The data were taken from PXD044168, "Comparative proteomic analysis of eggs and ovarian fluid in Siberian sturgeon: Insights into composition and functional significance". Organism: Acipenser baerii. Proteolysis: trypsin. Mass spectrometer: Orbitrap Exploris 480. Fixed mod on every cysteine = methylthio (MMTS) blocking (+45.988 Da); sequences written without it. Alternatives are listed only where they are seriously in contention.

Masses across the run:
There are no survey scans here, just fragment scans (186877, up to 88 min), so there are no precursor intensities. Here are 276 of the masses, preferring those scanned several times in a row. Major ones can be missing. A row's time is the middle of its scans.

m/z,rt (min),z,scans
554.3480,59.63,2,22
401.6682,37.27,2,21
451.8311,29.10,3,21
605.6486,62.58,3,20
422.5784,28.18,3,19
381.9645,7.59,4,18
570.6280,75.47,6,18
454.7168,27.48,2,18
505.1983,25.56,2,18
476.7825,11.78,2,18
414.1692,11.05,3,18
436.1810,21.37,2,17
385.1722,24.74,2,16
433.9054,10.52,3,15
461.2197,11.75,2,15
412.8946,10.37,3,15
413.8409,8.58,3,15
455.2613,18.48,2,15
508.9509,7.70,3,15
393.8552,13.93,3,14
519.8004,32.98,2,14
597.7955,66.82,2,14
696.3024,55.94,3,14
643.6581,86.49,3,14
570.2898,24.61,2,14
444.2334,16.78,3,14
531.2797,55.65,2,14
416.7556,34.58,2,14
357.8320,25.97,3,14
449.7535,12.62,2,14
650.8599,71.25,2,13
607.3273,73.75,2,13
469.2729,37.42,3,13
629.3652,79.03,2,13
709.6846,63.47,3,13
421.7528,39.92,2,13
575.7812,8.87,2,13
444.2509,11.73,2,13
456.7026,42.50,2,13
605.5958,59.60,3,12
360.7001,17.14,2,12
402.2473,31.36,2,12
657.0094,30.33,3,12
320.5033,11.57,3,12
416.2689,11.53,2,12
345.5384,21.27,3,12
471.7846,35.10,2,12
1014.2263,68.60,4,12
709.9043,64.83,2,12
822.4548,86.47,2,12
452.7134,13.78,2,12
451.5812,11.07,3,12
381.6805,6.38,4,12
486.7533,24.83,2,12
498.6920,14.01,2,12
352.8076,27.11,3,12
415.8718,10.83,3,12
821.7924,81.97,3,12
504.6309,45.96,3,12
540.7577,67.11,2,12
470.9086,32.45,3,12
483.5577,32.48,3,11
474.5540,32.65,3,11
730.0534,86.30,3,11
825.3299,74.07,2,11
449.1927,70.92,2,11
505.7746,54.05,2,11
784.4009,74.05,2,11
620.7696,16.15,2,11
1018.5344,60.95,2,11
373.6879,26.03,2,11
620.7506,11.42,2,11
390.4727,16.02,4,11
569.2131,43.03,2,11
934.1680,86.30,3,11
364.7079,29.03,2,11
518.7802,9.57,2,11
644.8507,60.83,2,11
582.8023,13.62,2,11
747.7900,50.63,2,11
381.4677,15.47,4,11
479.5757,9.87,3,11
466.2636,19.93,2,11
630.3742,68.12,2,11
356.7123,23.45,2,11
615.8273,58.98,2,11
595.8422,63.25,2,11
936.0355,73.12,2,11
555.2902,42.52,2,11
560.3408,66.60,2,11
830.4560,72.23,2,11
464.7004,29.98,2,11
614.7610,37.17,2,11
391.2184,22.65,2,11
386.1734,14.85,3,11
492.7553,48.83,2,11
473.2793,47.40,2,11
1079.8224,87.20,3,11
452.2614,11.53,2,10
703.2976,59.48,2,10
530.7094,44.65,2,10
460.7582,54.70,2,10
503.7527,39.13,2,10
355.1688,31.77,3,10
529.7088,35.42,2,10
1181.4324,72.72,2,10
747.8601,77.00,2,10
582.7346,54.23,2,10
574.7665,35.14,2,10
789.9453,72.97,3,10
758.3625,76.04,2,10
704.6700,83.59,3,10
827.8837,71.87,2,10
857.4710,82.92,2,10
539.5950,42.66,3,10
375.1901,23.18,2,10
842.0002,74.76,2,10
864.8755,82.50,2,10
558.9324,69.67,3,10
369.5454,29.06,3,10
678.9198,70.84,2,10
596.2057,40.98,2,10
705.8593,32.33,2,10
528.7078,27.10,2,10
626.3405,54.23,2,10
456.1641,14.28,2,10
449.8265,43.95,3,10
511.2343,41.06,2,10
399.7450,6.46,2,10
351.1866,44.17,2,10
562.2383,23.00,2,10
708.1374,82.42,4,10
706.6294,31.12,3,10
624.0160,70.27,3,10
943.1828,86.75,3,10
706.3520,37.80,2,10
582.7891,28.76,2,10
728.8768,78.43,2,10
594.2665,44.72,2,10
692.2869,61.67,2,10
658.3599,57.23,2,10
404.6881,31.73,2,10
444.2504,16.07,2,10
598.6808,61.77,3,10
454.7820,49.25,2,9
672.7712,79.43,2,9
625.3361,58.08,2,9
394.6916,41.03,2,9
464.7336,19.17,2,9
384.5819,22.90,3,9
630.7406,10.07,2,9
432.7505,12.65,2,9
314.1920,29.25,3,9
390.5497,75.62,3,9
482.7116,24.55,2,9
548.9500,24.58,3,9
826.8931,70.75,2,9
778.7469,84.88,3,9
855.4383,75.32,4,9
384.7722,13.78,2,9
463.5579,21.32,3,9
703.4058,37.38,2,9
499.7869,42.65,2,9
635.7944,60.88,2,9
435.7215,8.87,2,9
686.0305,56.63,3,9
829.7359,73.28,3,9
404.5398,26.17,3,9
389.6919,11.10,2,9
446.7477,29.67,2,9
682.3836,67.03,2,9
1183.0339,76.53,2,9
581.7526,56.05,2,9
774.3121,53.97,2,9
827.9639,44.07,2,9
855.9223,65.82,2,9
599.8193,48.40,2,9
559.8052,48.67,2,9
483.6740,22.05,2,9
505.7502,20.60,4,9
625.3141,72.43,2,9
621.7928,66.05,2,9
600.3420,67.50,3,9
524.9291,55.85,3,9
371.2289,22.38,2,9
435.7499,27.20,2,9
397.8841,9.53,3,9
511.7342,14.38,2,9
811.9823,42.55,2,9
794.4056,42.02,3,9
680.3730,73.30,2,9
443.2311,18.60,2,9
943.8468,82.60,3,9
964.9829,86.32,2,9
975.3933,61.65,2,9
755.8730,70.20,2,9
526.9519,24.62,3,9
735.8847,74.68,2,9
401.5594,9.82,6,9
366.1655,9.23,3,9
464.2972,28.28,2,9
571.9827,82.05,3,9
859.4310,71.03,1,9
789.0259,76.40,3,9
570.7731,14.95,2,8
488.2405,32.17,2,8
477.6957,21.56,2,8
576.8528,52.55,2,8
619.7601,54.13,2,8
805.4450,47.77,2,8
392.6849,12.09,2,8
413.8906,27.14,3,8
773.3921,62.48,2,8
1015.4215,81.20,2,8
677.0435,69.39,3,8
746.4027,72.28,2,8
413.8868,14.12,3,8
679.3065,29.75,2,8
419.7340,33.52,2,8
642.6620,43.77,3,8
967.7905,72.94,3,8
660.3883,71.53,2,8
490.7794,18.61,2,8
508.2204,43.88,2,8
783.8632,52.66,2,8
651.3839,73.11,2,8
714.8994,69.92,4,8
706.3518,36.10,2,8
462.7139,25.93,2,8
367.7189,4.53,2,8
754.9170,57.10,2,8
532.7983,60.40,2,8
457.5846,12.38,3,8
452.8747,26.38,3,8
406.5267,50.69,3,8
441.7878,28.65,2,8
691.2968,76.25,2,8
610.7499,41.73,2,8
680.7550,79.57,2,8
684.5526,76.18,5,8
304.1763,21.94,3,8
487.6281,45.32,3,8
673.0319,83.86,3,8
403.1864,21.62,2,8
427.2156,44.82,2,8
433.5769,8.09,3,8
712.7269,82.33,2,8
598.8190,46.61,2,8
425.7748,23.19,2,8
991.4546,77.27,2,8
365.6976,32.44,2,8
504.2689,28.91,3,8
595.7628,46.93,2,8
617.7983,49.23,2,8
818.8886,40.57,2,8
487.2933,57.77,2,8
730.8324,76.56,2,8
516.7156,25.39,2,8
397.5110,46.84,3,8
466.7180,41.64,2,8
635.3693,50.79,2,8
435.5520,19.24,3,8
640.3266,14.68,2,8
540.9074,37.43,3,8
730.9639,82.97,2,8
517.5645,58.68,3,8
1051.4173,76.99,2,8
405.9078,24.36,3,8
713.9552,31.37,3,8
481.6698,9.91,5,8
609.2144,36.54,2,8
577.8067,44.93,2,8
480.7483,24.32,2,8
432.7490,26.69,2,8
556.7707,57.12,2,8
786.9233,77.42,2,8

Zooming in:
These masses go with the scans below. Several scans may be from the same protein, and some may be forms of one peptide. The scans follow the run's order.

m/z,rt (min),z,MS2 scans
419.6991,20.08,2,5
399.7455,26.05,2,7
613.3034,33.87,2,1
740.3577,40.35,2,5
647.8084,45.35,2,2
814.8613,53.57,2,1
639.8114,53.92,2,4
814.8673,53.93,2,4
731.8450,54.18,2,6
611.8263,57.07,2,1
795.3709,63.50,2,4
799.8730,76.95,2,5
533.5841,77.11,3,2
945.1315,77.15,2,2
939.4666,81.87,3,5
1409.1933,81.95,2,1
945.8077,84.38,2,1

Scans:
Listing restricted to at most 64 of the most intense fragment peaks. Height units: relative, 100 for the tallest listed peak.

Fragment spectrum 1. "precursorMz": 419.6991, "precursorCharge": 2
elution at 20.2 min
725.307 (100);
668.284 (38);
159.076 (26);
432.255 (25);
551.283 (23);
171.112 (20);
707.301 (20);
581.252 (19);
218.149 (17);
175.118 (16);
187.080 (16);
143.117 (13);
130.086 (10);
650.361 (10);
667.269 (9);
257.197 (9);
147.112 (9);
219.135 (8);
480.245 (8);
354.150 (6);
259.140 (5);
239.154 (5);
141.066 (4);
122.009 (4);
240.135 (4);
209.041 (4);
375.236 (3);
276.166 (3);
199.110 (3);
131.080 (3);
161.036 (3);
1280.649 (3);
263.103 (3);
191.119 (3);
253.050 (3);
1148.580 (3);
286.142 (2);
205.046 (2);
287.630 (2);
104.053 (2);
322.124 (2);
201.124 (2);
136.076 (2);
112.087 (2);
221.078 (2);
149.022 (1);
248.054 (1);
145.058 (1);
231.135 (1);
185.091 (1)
Marked peaks:
  175.118 y1
  276.166 y2
  375.236 y3
  432.255 y4
  581.252 y5
  668.284 y6
  725.307 y7
  171.112 b2
  259.140 y2-17
  707.301 y7-18
  354.150 y7-18^2+
  240.135 b3-18
  143.117 a2
  201.124 internal VT
  112.087 R-17 immonium
Peptide call: LGSCGVTR
ID confidence: high, 99%
Protein: Zona pellucida sperm-binding protein 3 (EOD39_21522, A0A444USH2, Acipenser ruthenus)

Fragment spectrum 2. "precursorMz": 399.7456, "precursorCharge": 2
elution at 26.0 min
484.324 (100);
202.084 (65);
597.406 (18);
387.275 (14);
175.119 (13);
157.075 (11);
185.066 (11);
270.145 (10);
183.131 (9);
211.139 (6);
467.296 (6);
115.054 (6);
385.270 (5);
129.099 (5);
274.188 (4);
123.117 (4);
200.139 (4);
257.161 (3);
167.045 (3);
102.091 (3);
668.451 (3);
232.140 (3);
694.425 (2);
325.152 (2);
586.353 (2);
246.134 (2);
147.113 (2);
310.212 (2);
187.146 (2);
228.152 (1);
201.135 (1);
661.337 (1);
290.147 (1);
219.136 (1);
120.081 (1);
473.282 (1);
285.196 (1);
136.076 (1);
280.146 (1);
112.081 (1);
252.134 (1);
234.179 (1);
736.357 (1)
Marked peaks:
  175.119 y1
  274.188 y2
  387.275 y3
  484.324 y4
  597.406 y5
  202.084 b2
  257.161 y2-17
  467.296 y4-17
  694.425 y6-17
  310.212 internal PIV
Peptide call: SNLPIVR
ID confidence: high, 99%
Protein: Zona pellucida sperm-binding protein 3 (EOD39_21522, A0A444USH2, Acipenser ruthenus)

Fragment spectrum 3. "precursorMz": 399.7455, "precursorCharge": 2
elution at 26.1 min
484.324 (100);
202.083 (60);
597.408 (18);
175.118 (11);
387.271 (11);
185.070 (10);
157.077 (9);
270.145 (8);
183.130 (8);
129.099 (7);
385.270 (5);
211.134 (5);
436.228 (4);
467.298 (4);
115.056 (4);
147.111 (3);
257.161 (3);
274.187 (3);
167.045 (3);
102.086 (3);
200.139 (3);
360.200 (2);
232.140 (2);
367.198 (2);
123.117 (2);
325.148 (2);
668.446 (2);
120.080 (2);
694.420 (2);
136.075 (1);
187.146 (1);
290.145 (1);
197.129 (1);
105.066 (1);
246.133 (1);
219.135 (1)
Same precursor as scan 2 and at about the same time. The peaks in common include that scan's b2, y1, y2, y3, y4 and y5.
Marked peaks:
  175.118 y1
  274.187 y2
  387.271 y3
  484.324 y4
  597.408 y5
  202.083 b2
  257.161 y2-17
  467.298 y4-17
  694.420 y6-17
Peptide call: SNLPIVR
ID confidence: high, 99%
Protein: Zona pellucida sperm-binding protein 3 (EOD39_21522, A0A444USH2, Acipenser ruthenus)

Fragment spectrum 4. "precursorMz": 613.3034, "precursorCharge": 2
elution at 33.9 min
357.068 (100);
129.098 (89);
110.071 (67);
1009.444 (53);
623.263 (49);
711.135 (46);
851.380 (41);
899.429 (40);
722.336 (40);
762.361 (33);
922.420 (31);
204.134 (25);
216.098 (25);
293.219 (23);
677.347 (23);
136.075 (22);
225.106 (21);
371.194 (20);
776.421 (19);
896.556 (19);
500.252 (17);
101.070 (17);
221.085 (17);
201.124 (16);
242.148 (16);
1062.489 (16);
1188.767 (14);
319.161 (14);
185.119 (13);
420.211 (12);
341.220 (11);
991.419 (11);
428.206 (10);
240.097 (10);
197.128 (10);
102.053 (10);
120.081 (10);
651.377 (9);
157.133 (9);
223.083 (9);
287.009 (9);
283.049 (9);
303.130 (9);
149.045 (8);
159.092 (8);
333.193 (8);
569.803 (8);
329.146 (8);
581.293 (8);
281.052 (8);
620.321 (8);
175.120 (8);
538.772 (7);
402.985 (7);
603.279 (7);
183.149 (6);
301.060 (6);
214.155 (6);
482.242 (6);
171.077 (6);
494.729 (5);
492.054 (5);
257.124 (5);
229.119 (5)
Marked peaks:
  175.120 y1
  623.263 y5
  722.336 y6
  216.098 b2
  303.130 b3
Peptide call: TNSAKVGIECR at M+2
ID confidence: low, 50%
Protein: Zona pellucida sperm-binding protein 3 (EOD39_21522, A0A444USH2, Acipenser ruthenus), if the peptide is right

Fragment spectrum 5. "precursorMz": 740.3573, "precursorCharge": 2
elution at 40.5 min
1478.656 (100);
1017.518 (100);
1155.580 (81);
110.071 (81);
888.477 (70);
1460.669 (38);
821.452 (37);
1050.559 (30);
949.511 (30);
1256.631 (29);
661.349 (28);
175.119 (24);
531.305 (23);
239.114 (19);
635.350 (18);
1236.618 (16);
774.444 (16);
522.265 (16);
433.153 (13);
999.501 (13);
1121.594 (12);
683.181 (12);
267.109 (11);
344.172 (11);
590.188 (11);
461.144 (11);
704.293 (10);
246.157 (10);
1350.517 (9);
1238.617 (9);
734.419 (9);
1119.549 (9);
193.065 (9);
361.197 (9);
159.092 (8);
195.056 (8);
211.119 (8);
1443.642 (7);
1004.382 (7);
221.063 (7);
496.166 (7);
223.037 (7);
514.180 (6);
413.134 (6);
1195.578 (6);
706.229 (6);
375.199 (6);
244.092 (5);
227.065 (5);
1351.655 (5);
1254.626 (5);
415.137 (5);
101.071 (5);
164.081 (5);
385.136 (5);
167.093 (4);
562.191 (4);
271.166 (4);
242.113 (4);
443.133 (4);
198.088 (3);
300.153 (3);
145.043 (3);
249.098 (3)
Marked peaks:
  175.119 y1
  246.157 y2
  375.199 y3
  522.265 y4
  635.350 y5
  734.419 y6
  821.452 y7
  949.511 y8
  1050.559 y9
  1121.594 y10
  1236.618 y11
  1351.655 y12
  244.092 b2
  227.065 b2-17
  413.134 b4-17
  514.180 b5-17
  101.071 a1
Peptide call: QDDATQSVIFEAR
ID confidence: high, 99%
Protein: Zona pellucida sperm-binding protein 3 (EOD39_21522, A0A444USH2, Acipenser ruthenus)

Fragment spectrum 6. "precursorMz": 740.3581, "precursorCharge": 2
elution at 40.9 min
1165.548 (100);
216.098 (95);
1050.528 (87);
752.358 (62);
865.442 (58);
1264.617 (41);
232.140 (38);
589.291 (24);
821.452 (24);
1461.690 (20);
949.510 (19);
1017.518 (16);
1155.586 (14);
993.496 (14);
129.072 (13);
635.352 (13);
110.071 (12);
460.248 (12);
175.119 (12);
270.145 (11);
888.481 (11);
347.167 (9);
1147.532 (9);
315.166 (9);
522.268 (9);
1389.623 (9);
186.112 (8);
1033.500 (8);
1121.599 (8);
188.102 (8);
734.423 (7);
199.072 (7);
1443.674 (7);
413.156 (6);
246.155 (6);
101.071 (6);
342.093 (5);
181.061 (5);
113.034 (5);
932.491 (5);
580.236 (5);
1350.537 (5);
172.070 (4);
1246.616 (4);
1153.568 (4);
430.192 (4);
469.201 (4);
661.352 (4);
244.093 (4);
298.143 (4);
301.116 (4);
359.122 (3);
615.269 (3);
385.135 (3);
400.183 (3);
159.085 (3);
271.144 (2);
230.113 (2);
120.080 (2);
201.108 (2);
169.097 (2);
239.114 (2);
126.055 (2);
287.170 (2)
Same precursor as scan 5 and at about the same time. Recurring here: that scan's y1, y2, y4, y5, y6, y7, y8 and y10.
Marked peaks:
  175.119 y1
  246.155 y2
  522.268 y4
  635.352 y5
  734.423 y6
  821.452 y7
  949.510 y8
  1121.599 y10
  244.093 b2
  359.122 b3
  932.491 y8-17
  342.093 b3-17
  101.071 a1
  216.098 a2
  315.166 internal QSV
  120.080 F immonium
Peptide call: QDDATQSVIFEAR
ID confidence: high, 99%
Protein: Zona pellucida sperm-binding protein 3 (EOD39_21522, A0A444USH2, Acipenser ruthenus)

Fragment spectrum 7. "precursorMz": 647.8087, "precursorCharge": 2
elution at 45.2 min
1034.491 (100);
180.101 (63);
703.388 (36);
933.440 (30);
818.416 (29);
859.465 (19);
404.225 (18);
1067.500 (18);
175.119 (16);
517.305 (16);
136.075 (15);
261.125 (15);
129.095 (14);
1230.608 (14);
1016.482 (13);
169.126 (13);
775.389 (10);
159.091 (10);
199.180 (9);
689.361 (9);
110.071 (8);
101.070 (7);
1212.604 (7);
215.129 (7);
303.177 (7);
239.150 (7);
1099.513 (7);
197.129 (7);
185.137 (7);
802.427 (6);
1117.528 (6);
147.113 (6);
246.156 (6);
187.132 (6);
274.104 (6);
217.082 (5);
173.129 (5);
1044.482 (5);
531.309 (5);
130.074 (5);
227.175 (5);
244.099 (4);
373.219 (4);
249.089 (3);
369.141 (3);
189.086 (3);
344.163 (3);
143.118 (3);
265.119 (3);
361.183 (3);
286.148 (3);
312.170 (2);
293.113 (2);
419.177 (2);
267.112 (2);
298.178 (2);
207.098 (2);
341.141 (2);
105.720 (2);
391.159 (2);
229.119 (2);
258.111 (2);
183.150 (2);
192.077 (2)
Marked peaks:
  175.119 y1
  303.177 y2
  404.225 y3
  517.305 y4
  703.388 y5
  818.416 y6
  933.440 y7
  1034.491 y8
  261.125 b2
  286.148 y2-17
  1016.482 y8-18
  1117.528 y9-64
  197.129 b2-64
  298.178 b3-64
  344.163 b3-18
  189.086 internal TD-28
  217.082 internal TD
  249.089 internal M[Oxidation]T
  101.070 Q immonium
  159.091 W immonium
Peptide call: LM[Oxidation]TDDWLTQR
ID confidence: high, 99%
Protein: Zona pellucida sperm-binding protein 3 (EOD39_21522, A0A444USH2, Acipenser ruthenus)

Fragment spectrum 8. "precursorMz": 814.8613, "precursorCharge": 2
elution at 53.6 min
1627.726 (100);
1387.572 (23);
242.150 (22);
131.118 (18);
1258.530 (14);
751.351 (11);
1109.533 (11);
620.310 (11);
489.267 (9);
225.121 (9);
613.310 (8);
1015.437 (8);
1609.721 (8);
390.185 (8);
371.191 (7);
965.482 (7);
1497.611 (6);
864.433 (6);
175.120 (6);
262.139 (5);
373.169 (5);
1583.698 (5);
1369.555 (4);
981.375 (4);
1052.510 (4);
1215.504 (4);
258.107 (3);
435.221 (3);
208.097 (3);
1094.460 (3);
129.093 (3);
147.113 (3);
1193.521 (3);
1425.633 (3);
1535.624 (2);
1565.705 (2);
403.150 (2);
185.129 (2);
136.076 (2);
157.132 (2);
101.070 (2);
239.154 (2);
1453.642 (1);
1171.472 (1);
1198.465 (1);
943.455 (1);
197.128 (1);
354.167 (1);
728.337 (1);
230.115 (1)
Marked peaks:
  147.113 y1
  262.139 y2
  489.267 y4
  620.310 y5
  751.351 y6
  864.433 y7
  965.482 y8
  1052.510 y9
  1109.533 y10
  1258.530 y11
  1387.572 y12
  242.150 b2
  371.191 b3
  373.169 y3-17
  1369.555 y12-18
  1497.611 y13-18
  225.121 b2-17
  354.167 b3-17
  230.115 internal QE-28
  258.107 internal QE
  101.070 Q immonium
Peptide call: LQECGSTLMMVQDK
ID confidence: high, 99%
Protein: Zona pellucida sperm-binding protein 3 (EOD39_21522, A0A444USH2, Acipenser ruthenus)

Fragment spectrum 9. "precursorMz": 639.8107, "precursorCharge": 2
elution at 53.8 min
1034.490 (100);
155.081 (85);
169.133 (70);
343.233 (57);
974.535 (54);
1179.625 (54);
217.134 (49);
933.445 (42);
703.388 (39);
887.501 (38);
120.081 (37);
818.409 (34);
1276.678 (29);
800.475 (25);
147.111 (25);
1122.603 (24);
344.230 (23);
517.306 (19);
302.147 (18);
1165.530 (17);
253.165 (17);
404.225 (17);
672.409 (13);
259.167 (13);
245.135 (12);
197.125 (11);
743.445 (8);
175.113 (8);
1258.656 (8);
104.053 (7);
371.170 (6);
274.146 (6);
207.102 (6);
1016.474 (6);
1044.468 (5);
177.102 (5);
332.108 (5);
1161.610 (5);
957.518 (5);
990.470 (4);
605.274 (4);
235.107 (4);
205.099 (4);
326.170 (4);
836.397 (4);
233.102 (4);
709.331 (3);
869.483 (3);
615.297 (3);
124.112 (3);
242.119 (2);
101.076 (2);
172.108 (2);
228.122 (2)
Compared with scan 7, the neutral mass is about 16.00 Da lighter. Shared peaks include that scan's y3, y4, y5, y6, y7 and y8. Shifted by that mass: scan 7's b2 to 245.135.
Marked peaks:
  404.225 y3
  517.306 y4
  703.388 y5
  818.409 y6
  933.445 y7
  1034.490 y8
  1165.530 y9
  245.135 b2
  1016.474 y8-18
  217.134 a2
  332.108 internal TDD
  104.053 M immonium
Peptide call: LMTDDWLTQR
ID confidence: high, 99%
Protein: Zona pellucida sperm-binding protein 3 (EOD39_21522, A0A444USH2, Acipenser ruthenus)

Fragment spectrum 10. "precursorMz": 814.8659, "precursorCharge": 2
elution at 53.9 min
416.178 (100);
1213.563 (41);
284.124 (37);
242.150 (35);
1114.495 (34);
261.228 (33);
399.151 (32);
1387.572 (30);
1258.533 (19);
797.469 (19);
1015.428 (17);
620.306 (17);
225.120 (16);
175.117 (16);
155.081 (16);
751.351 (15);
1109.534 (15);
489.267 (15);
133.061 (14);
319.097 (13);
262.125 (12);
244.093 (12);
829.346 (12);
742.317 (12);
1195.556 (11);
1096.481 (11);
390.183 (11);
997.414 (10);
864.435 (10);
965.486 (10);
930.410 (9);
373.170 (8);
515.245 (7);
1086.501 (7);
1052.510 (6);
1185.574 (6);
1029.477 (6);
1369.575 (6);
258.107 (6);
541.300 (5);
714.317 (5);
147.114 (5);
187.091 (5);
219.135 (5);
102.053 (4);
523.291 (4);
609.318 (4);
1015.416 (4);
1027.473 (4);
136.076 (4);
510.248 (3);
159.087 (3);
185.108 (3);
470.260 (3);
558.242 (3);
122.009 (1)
Same precursor as scan 8 and at about the same time. Shared peaks include that scan's y5, y6, y7, y8, y9, y10, y11 and y12.
Marked peaks:
  147.114 y1
  489.267 y4
  620.306 y5
  751.351 y6
  864.435 y7
  965.486 y8
  1052.510 y9
  1109.534 y10
  1258.533 y11
  1387.572 y12
  242.150 b2
  373.170 y3-17
  1369.575 y12-18
  225.120 b2-17
Peptide call: LQECGSTLMMVQDK
ID confidence: fairly high, 90%
Protein: Zona pellucida sperm-binding protein 3 (EOD39_21522, A0A444USH2, Acipenser ruthenus)

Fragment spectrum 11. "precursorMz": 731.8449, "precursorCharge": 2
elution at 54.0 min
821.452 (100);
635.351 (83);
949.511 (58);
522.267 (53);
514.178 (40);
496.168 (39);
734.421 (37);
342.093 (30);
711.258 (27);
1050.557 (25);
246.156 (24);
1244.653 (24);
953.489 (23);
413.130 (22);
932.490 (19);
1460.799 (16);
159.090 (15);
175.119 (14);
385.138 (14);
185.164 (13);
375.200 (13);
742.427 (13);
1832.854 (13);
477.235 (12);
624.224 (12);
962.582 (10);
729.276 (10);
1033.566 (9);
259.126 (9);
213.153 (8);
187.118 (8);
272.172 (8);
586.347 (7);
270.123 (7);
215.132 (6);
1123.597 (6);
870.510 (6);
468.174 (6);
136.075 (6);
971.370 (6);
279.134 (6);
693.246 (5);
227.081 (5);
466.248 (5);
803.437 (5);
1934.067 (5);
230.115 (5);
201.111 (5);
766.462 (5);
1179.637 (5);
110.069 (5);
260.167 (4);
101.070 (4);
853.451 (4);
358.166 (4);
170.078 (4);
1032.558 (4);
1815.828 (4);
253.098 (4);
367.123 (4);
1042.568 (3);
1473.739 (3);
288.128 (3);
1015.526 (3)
Compared with scan 5, the neutral mass is about 17.02 Da lighter. Recurring here: that scan's y2, y3, y4, y5, y6, y7, y8 and y9.
Marked peaks:
  175.119 y1
  246.156 y2
  375.200 y3
  522.267 y4
  635.351 y5
  734.421 y6
  821.452 y7
  949.511 y8
  1050.557 y9
  342.093 b3
  413.130 b4
  514.178 b5
  803.437 y7-18
  932.490 y8-17
  496.168 b5-18
  624.224 b6-18
  711.258 b7-18
  385.138 a4
  230.115 internal TQ
  101.070 Q immonium
Peptide call: [Gln->pyro-Glu]-QDDATQSVIFEAR
ID confidence: high, 99%
Protein: Zona pellucida sperm-binding protein 3 (EOD39_21522, A0A444USH2, Acipenser ruthenus)

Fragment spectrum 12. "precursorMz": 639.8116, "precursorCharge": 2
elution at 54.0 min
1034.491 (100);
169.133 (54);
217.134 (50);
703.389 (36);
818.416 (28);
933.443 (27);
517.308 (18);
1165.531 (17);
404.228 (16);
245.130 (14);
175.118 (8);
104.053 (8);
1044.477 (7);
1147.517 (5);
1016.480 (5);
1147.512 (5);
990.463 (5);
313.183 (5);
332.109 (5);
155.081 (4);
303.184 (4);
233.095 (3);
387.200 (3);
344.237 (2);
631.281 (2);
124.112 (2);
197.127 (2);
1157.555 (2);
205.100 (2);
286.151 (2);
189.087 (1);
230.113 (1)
Same precursor as scan 9 and at about the same time. The peaks in common include that scan's b2, y3, y4, y5, y6, y7, y8 and y9.
Marked peaks:
  175.118 y1
  404.228 y3
  517.308 y4
  703.389 y5
  818.416 y6
  933.443 y7
  1034.491 y8
  1165.531 y9
  245.130 b2
  286.151 y2-17
  387.200 y3-17
  1016.480 y8-18
  1147.517 y9-18
  217.134 a2
  205.100 internal MT-28
  230.113 internal TQ
  233.095 internal MT
  332.109 internal TDD
  104.053 M immonium
Peptide call: LMTDDWLTQR
ID confidence: high, 99%
Protein: Zona pellucida sperm-binding protein 3 (EOD39_21522, A0A444USH2, Acipenser ruthenus)

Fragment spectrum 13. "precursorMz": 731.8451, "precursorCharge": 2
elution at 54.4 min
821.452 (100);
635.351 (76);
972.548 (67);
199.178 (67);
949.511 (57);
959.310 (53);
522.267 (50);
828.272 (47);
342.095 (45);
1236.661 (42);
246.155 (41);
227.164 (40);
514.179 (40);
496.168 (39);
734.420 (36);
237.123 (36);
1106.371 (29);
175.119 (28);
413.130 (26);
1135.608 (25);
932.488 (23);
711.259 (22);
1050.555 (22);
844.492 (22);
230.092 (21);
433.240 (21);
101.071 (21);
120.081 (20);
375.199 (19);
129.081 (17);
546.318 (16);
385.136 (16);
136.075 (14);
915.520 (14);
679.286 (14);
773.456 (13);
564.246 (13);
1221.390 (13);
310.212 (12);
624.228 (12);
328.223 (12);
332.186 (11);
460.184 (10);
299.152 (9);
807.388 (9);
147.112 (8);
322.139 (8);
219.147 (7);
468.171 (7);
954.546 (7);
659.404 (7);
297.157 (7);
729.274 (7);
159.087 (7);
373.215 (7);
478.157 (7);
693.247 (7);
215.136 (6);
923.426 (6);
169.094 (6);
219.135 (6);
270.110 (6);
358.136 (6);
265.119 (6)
Same precursor as scan 11 and at about the same time. Shared peaks include that scan's y2, y3, y4, y5, y6, y7, y8 and y9.
Marked peaks:
  175.119 y1
  246.155 y2
  375.199 y3
  522.267 y4
  635.351 y5
  734.420 y6
  821.452 y7
  949.511 y8
  1050.555 y9
  342.095 b3
  413.130 b4
  514.179 b5
  729.274 b7
  932.488 y8-17
  496.168 b5-18
  624.228 b6-18
  711.259 b7-18
  385.136 a4
  101.071 Q immonium
  120.081 F immonium
Peptide call: [Gln->pyro-Glu]-QDDATQSVIFEAR
ID confidence: high, 99%
Protein: Zona pellucida sperm-binding protein 3 (EOD39_21522, A0A444USH2, Acipenser ruthenus)
Further peaks fit a co-eluting peptide: GANDFMCDEMER, charge 2, m/z 732.26; its peaks: b4 358.136, y4 564.246, y6 828.272, y7 959.310, y8 1106.371

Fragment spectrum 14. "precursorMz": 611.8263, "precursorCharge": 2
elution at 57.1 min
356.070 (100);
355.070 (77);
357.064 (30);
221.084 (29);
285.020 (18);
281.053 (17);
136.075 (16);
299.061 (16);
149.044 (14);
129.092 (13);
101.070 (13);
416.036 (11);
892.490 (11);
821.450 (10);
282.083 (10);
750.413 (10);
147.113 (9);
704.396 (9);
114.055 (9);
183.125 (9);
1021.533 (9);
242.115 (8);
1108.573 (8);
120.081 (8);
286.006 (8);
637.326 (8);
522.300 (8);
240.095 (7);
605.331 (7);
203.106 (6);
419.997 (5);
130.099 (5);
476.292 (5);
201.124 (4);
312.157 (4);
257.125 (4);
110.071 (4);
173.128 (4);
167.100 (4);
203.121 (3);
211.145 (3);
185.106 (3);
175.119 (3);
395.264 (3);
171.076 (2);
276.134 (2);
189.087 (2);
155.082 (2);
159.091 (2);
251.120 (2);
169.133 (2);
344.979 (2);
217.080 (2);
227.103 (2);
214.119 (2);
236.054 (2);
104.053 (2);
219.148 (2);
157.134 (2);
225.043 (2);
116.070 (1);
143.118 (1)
Marked peaks:
  175.119 y1
  522.300 y4
  637.326 y5
  750.413 y6
  821.450 y7
  892.490 y8
  1021.533 y9
  1108.573 y10
  201.124 b2
  312.157 b3-18
  173.128 a2
  120.081 F immonium
Peptide call: LSEAALDFSLR at M+1
ID confidence: fairly high, 90%
Protein: Zona pellucida sperm-binding protein 3 (EOD39_21522, A0A444USH2, Acipenser ruthenus)

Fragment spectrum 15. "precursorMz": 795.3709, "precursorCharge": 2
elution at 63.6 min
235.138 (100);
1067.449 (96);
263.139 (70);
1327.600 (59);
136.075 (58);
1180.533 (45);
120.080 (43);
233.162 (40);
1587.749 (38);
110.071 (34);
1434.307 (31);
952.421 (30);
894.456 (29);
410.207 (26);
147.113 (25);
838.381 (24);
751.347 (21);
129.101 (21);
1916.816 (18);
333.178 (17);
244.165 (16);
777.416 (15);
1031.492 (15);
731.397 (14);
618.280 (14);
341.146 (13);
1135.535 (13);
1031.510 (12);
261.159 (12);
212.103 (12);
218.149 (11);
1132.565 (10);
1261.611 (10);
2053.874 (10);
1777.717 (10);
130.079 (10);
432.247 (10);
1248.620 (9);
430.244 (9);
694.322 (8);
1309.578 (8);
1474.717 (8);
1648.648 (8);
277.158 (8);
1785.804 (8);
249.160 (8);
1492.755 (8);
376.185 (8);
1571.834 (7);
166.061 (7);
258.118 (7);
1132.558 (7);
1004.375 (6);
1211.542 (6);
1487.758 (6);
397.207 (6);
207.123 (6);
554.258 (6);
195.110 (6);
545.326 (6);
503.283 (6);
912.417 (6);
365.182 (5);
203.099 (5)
Marked peaks:
  147.113 y1
  218.149 y2
  333.178 y3
  432.247 y4
  545.326 y5
  694.322 y6
  751.347 y7
  838.381 y8
  952.421 y9
  1067.449 y10
  1180.533 y11
  1327.600 y12
  263.139 b2
  410.207 b3
  129.101 y1-18
  233.162 internal FI-28
  261.159 internal FI
  376.185 internal FID
  120.080 F immonium
  136.075 Y immonium
Peptide call: YVFIDNSGCLVDAK
ID confidence: high, 99%
Protein: Zona pellucida sperm-binding protein 3 (EOD39_21522, A0A444USH2, Acipenser ruthenus)

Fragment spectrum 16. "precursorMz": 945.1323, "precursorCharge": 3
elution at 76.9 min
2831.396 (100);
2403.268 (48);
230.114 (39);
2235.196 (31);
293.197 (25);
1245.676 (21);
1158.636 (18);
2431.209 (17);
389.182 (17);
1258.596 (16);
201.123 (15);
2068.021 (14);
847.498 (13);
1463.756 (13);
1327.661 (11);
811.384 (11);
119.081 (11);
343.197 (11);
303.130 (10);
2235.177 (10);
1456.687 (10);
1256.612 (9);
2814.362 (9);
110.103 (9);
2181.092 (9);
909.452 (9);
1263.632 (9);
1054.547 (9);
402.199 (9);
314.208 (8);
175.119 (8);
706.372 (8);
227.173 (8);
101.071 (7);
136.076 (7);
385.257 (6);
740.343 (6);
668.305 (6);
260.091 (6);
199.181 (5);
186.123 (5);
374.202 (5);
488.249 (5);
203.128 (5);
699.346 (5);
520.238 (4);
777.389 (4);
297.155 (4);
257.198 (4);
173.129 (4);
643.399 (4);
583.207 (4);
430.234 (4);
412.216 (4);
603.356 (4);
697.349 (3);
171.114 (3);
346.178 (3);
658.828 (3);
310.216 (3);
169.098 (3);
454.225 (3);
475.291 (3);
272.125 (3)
Marked peaks:
  175.119 y1
  385.257 y3
  1256.612 y11
  1327.661 y12
  1456.687 y13
  2068.021 y19
  2181.092 y20
  2431.209 y22
  303.130 b3
  402.199 b4
  1263.632 b12
  520.238 y9-17^2+
  374.202 a4
  136.076 Y immonium
Peptide call: TSNVYSLGDVLNIEASIDGTNHM[Oxidation]PLR at M+1
ID confidence: fairly high, 85%
Protein: Zona pellucida sperm-binding protein 3 (EOD39_21522, A0A444USH2, Acipenser ruthenus)

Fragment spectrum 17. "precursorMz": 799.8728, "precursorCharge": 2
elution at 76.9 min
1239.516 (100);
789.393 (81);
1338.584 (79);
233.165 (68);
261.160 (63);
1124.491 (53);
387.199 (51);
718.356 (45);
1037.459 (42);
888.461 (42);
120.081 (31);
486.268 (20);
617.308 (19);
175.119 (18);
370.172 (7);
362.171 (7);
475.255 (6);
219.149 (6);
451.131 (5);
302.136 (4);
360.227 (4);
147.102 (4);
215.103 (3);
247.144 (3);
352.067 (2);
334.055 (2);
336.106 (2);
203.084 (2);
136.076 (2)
Marked peaks:
  175.119 y1
  387.199 y3
  486.268 y4
  617.308 y5
  718.356 y6
  789.393 y7
  888.461 y8
  1037.459 y9
  1124.491 y10
  1239.516 y11
  1338.584 y12
  261.160 b2
  360.227 b3
  475.255 b4
  370.172 y3-17
  233.165 a2
  215.103 internal VD
  219.149 internal FV-28
  247.144 internal FV
  302.136 internal VDS
  336.106 internal SCV
  362.171 internal FVD
  451.131 internal VDSC
  120.081 F immonium
Peptide call: LFVDSCVATMVPDR
ID confidence: high, 99%
Protein: Zona pellucida sperm-binding protein 3 (EOD39_21522, A0A444USH2, Acipenser ruthenus)

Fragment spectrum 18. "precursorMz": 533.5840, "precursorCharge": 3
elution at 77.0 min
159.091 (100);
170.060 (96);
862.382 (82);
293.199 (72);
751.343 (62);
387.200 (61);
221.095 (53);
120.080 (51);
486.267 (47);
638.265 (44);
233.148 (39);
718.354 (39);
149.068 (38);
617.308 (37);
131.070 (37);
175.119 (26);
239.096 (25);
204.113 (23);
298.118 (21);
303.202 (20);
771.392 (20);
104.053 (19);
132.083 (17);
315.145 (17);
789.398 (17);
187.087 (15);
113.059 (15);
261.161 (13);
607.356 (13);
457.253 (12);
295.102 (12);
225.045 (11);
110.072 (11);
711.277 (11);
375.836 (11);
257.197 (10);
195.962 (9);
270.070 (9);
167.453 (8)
Same neutral mass as scan 17, in a different charge state and at about the same time. Recurring here: scan 17's b2, y1, y3, y4, y5, y6 and y7.
Marked peaks:
  175.119 y1
  387.200 y3
  486.267 y4
  617.308 y5
  718.354 y6
  789.398 y7
  261.161 b2
  711.277 b6
  771.392 y7-18
  104.053 M immonium
  120.080 F immonium
Peptide call: LFVDSCVATMVPDR
ID confidence: high, 99%
Protein: Zona pellucida sperm-binding protein 3 (EOD39_21522, A0A444USH2, Acipenser ruthenus)

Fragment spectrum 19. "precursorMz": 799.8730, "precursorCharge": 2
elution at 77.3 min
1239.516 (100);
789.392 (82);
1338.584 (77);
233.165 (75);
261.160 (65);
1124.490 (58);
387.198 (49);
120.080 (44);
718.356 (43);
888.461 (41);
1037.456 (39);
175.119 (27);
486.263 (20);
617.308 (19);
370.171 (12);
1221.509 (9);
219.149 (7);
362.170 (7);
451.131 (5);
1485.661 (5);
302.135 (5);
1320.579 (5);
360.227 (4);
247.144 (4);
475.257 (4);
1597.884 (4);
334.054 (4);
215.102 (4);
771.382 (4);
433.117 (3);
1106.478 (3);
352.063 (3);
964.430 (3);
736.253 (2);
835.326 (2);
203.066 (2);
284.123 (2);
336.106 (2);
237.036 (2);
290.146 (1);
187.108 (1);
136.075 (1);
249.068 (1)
Same precursor as scan 17 and at about the same time. Shared peaks include that scan's y5, y6, y7, y8, y9, y10, y11 and y12.
Marked peaks:
  175.119 y1
  290.146 y2
  387.198 y3
  486.263 y4
  617.308 y5
  718.356 y6
  789.392 y7
  888.461 y8
  1037.456 y9
  1124.490 y10
  1239.516 y11
  1338.584 y12
  1485.661 y13
  261.160 b2
  360.227 b3
  475.257 b4
  370.171 y3-17
  771.382 y7-18
  1106.478 y10-18
  1221.509 y11-18
  1320.579 y12-18
  964.430 b9-18
  233.165 a2
  187.108 internal VD-28
  203.066 internal DS
  215.102 internal VD
  219.149 internal FV-28
  237.036 internal SC
  247.144 internal FV
  284.123 internal VDS-18
  302.135 internal VDS
  334.054 internal DSC-18
  336.106 internal SCV
  352.063 internal DSC
  362.170 internal FVD
  451.131 internal VDSC
  120.080 F immonium
Peptide call: LFVDSCVATMVPDR
ID confidence: high, 99%
Protein: Zona pellucida sperm-binding protein 3 (EOD39_21522, A0A444USH2, Acipenser ruthenus)

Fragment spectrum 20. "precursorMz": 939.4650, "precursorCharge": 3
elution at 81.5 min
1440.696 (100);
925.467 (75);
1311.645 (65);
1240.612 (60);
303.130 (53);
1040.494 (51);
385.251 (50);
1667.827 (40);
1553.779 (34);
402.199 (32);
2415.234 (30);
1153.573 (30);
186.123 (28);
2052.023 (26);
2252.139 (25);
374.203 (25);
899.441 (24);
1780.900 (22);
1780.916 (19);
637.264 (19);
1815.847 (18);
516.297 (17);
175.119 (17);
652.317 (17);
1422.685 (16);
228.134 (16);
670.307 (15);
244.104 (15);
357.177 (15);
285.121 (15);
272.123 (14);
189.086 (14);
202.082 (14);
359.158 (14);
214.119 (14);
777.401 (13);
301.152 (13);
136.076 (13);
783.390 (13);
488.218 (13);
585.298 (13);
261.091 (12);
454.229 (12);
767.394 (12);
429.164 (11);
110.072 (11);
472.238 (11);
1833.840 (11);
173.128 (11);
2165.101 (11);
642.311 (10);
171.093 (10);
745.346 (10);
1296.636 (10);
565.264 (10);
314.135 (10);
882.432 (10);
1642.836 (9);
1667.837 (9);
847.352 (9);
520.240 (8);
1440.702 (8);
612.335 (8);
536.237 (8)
Marked peaks:
  175.119 y1
  385.251 y3
  516.297 y4
  767.394 y6
  925.467 y8
  1040.494 y9
  1153.573 y10
  1240.612 y11
  1311.645 y12
  1440.696 y13
  1553.779 y14
  777.401 y14^2+
  1667.827 y15
  1780.900 y16
  2052.023 y19
  2165.101 y20
  2252.139 y21
  189.086 b2
  303.130 b3
  402.199 b4
  565.264 b5
  454.229 y8-18^2+
  1422.685 y13-18
  882.432 y16-17^2+
  285.121 b3-18
  374.203 a4
  186.123 internal NV-28
  202.082 internal SN
  214.119 internal NV
  228.134 internal LN
  272.123 internal GDV
  301.152 internal SNV
  357.177 internal NIE
  110.072 H immonium
  136.076 Y immonium
Peptide call: TSNVYSLGDVLNIEASIDGTNHMPLR
ID confidence: high, 99%
Protein: Zona pellucida sperm-binding protein 3 (EOD39_21522, A0A444USH2, Acipenser ruthenus)

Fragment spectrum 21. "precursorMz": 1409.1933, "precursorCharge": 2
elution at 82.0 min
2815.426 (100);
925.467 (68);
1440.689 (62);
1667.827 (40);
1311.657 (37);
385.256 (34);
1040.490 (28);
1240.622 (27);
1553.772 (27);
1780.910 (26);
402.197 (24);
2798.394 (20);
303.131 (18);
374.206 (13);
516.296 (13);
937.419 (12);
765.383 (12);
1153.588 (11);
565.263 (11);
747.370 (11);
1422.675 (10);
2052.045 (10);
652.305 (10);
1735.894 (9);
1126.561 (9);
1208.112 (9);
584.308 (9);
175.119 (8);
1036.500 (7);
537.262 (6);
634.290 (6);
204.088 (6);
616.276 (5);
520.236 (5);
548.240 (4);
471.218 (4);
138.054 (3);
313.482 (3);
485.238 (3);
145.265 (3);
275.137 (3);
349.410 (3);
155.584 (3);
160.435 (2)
Marked peaks:
  175.119 y1
  385.256 y3
  516.296 y4
  925.467 y8
  1040.490 y9
  1153.588 y10
  1240.622 y11
  1311.657 y12
  1440.689 y13
  1553.772 y14
  1667.827 y15
  1780.910 y16
  2052.045 y19
  1126.561 y21^2+
  1208.112 y22^2+
  303.131 b3
  402.197 b4
  565.263 b5
  652.305 b6
  765.383 b7
  937.419 b9
  1036.500 b10
  1422.675 y13-18
  548.240 b5-17
  634.290 b6-18
  747.370 b7-18
  275.137 a3
  374.206 a4
Peptide call: TSNVYSLGDVLNIEASIDGTNHMPLR at M+1
ID confidence: high, 99%
Protein: Zona pellucida sperm-binding protein 3 (EOD39_21522, A0A444USH2, Acipenser ruthenus)

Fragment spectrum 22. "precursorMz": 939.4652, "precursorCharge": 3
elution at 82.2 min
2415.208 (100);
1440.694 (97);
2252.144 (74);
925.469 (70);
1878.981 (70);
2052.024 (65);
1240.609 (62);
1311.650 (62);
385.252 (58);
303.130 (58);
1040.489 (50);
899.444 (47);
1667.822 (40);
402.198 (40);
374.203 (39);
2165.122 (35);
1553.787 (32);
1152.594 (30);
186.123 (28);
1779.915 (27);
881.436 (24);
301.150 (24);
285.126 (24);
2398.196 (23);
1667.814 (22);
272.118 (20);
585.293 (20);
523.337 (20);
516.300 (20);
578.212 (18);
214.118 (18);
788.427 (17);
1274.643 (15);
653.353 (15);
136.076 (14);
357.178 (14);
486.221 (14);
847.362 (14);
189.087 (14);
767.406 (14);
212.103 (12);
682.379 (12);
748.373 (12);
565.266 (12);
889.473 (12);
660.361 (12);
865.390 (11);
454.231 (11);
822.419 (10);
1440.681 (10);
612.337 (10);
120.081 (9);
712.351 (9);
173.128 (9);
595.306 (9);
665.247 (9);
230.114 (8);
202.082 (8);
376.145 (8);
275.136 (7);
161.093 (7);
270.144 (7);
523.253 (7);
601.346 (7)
Same precursor as scan 20. Recurring here: scan 20's y11, y12, y13, y14, y15, y19, y20 and y21.
Marked peaks:
  385.252 y3
  516.300 y4
  653.353 y5
  767.406 y6
  925.469 y8
  1040.489 y9
  1240.609 y11
  1311.650 y12
  1440.694 y13
  1553.787 y14
  1667.814 y15
  2052.024 y19
  2165.122 y20
  2252.144 y21
  2415.208 y22
  189.087 b2
  303.130 b3
  402.198 b4
  565.266 b5
  454.231 y8-18^2+
  2398.196 y22-17
  161.093 a2
  275.136 a3
  374.203 a4
  186.123 internal NV-28
  202.082 internal SN
  214.118 internal NV
  301.150 internal SNV
  357.178 internal NIE
  136.076 Y immonium
Peptide call: TSNVYSLGDVLNIEASIDGTNHMPLR
ID confidence: high, 99%
Protein: Zona pellucida sperm-binding protein 3 (EOD39_21522, A0A444USH2, Acipenser ruthenus)

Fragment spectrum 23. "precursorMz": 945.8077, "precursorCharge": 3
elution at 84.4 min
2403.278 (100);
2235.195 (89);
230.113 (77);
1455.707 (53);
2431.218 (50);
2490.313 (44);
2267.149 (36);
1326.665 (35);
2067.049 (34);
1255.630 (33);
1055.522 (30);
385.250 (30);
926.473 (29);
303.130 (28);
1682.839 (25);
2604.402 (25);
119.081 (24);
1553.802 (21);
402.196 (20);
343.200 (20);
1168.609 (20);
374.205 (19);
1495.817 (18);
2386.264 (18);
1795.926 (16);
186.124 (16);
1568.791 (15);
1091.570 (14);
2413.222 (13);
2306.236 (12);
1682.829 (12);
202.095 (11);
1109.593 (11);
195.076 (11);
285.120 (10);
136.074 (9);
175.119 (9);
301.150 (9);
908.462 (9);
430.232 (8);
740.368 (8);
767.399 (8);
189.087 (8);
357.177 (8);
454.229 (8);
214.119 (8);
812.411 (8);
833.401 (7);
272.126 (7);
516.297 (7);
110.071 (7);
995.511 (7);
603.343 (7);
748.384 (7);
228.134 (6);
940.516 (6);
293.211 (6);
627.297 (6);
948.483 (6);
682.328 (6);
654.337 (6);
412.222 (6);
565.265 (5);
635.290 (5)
Marked peaks:
  175.119 y1
  385.250 y3
  948.483 y17^2+
  2431.218 y22
  189.087 b2
  303.130 b3
  402.196 b4
  565.265 b5
  833.401 y15-18^2+
  2413.222 y22-18
  285.120 b3-18
  374.205 a4
  110.071 H immonium
  136.074 Y immonium
Peptide call: TSNVYSLGDVLNIEASIDGTNHM[Oxidation]PLR at M+3
ID confidence: low, 55%
Other possibilities: TSNVYSLGDVLNIEASIDGTNH[Oxidation]MPLR at M+3 (very low, 5%)
Too few site-determining ions to place the modification firmly.
Protein: Zona pellucida sperm-binding protein 3 (EOD39_21522, A0A444USH2, Acipenser ruthenus), if the peptide is right

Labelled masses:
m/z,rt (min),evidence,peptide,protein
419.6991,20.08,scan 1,LGSCGVTR,Zona pellucida sperm-binding protein 3 (A0A444USH2)
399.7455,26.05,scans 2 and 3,SNLPIVR,Zona pellucida sperm-binding protein 3 (A0A444USH2)
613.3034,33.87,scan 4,TNSAKVGIECR at M+2 (uncertain),"Zona pellucida sperm-binding protein 3 (A0A444USH2), if the peptide is right"
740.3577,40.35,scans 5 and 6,QDDATQSVIFEAR,Zona pellucida sperm-binding protein 3 (A0A444USH2)
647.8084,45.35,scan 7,LM[Oxidation]TDDWLTQR,Zona pellucida sperm-binding protein 3 (A0A444USH2)
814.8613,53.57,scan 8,LQECGSTLMMVQDK,Zona pellucida sperm-binding protein 3 (A0A444USH2)
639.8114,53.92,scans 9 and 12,LMTDDWLTQR,Zona pellucida sperm-binding protein 3 (A0A444USH2)
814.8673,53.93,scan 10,LQECGSTLMMVQDK,Zona pellucida sperm-binding protein 3 (A0A444USH2)
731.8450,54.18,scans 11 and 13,[Gln->pyro-Glu]-QDDATQSVIFEAR,Zona pellucida sperm-binding protein 3 (A0A444USH2)
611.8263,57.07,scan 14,LSEAALDFSLR at M+1,Zona pellucida sperm-binding protein 3 (A0A444USH2)
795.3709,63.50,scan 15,YVFIDNSGCLVDAK,Zona pellucida sperm-binding protein 3 (A0A444USH2)
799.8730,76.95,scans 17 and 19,LFVDSCVATMVPDR,Zona pellucida sperm-binding protein 3 (A0A444USH2)
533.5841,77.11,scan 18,LFVDSCVATMVPDR,Zona pellucida sperm-binding protein 3 (A0A444USH2)
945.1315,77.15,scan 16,TSNVYSLGDVLNIEASIDGTNHM[Oxidation]PLR at M+1,Zona pellucida sperm-binding protein 3 (A0A444USH2)
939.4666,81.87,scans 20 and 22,TSNVYSLGDVLNIEASIDGTNHMPLR,Zona pellucida sperm-binding protein 3 (A0A444USH2)
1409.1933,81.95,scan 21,TSNVYSLGDVLNIEASIDGTNHMPLR at M+1,Zona pellucida sperm-binding protein 3 (A0A444USH2)
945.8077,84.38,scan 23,TSNVYSLGDVLNIEASIDGTNHM[Oxidation]PLR at M+3 (uncertain),"Zona pellucida sperm-binding protein 3 (A0A444USH2), if the peptide is right"

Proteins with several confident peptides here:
- Scans 1, 2, 3, 5, 6, 7, 8, 9, 10, 11, 12, 13, 14, 15, 16, 17, 18, 19, 20, 21 and 22: 9 peptides of Zona pellucida sperm-binding protein 3 (EOD39_21522, A0A444USH2, Acipenser ruthenus). These scans cover residues 99-133, 148-154, 189-249 and 255-268 of its 407 residues. Scans 4 and 23 may belong here too.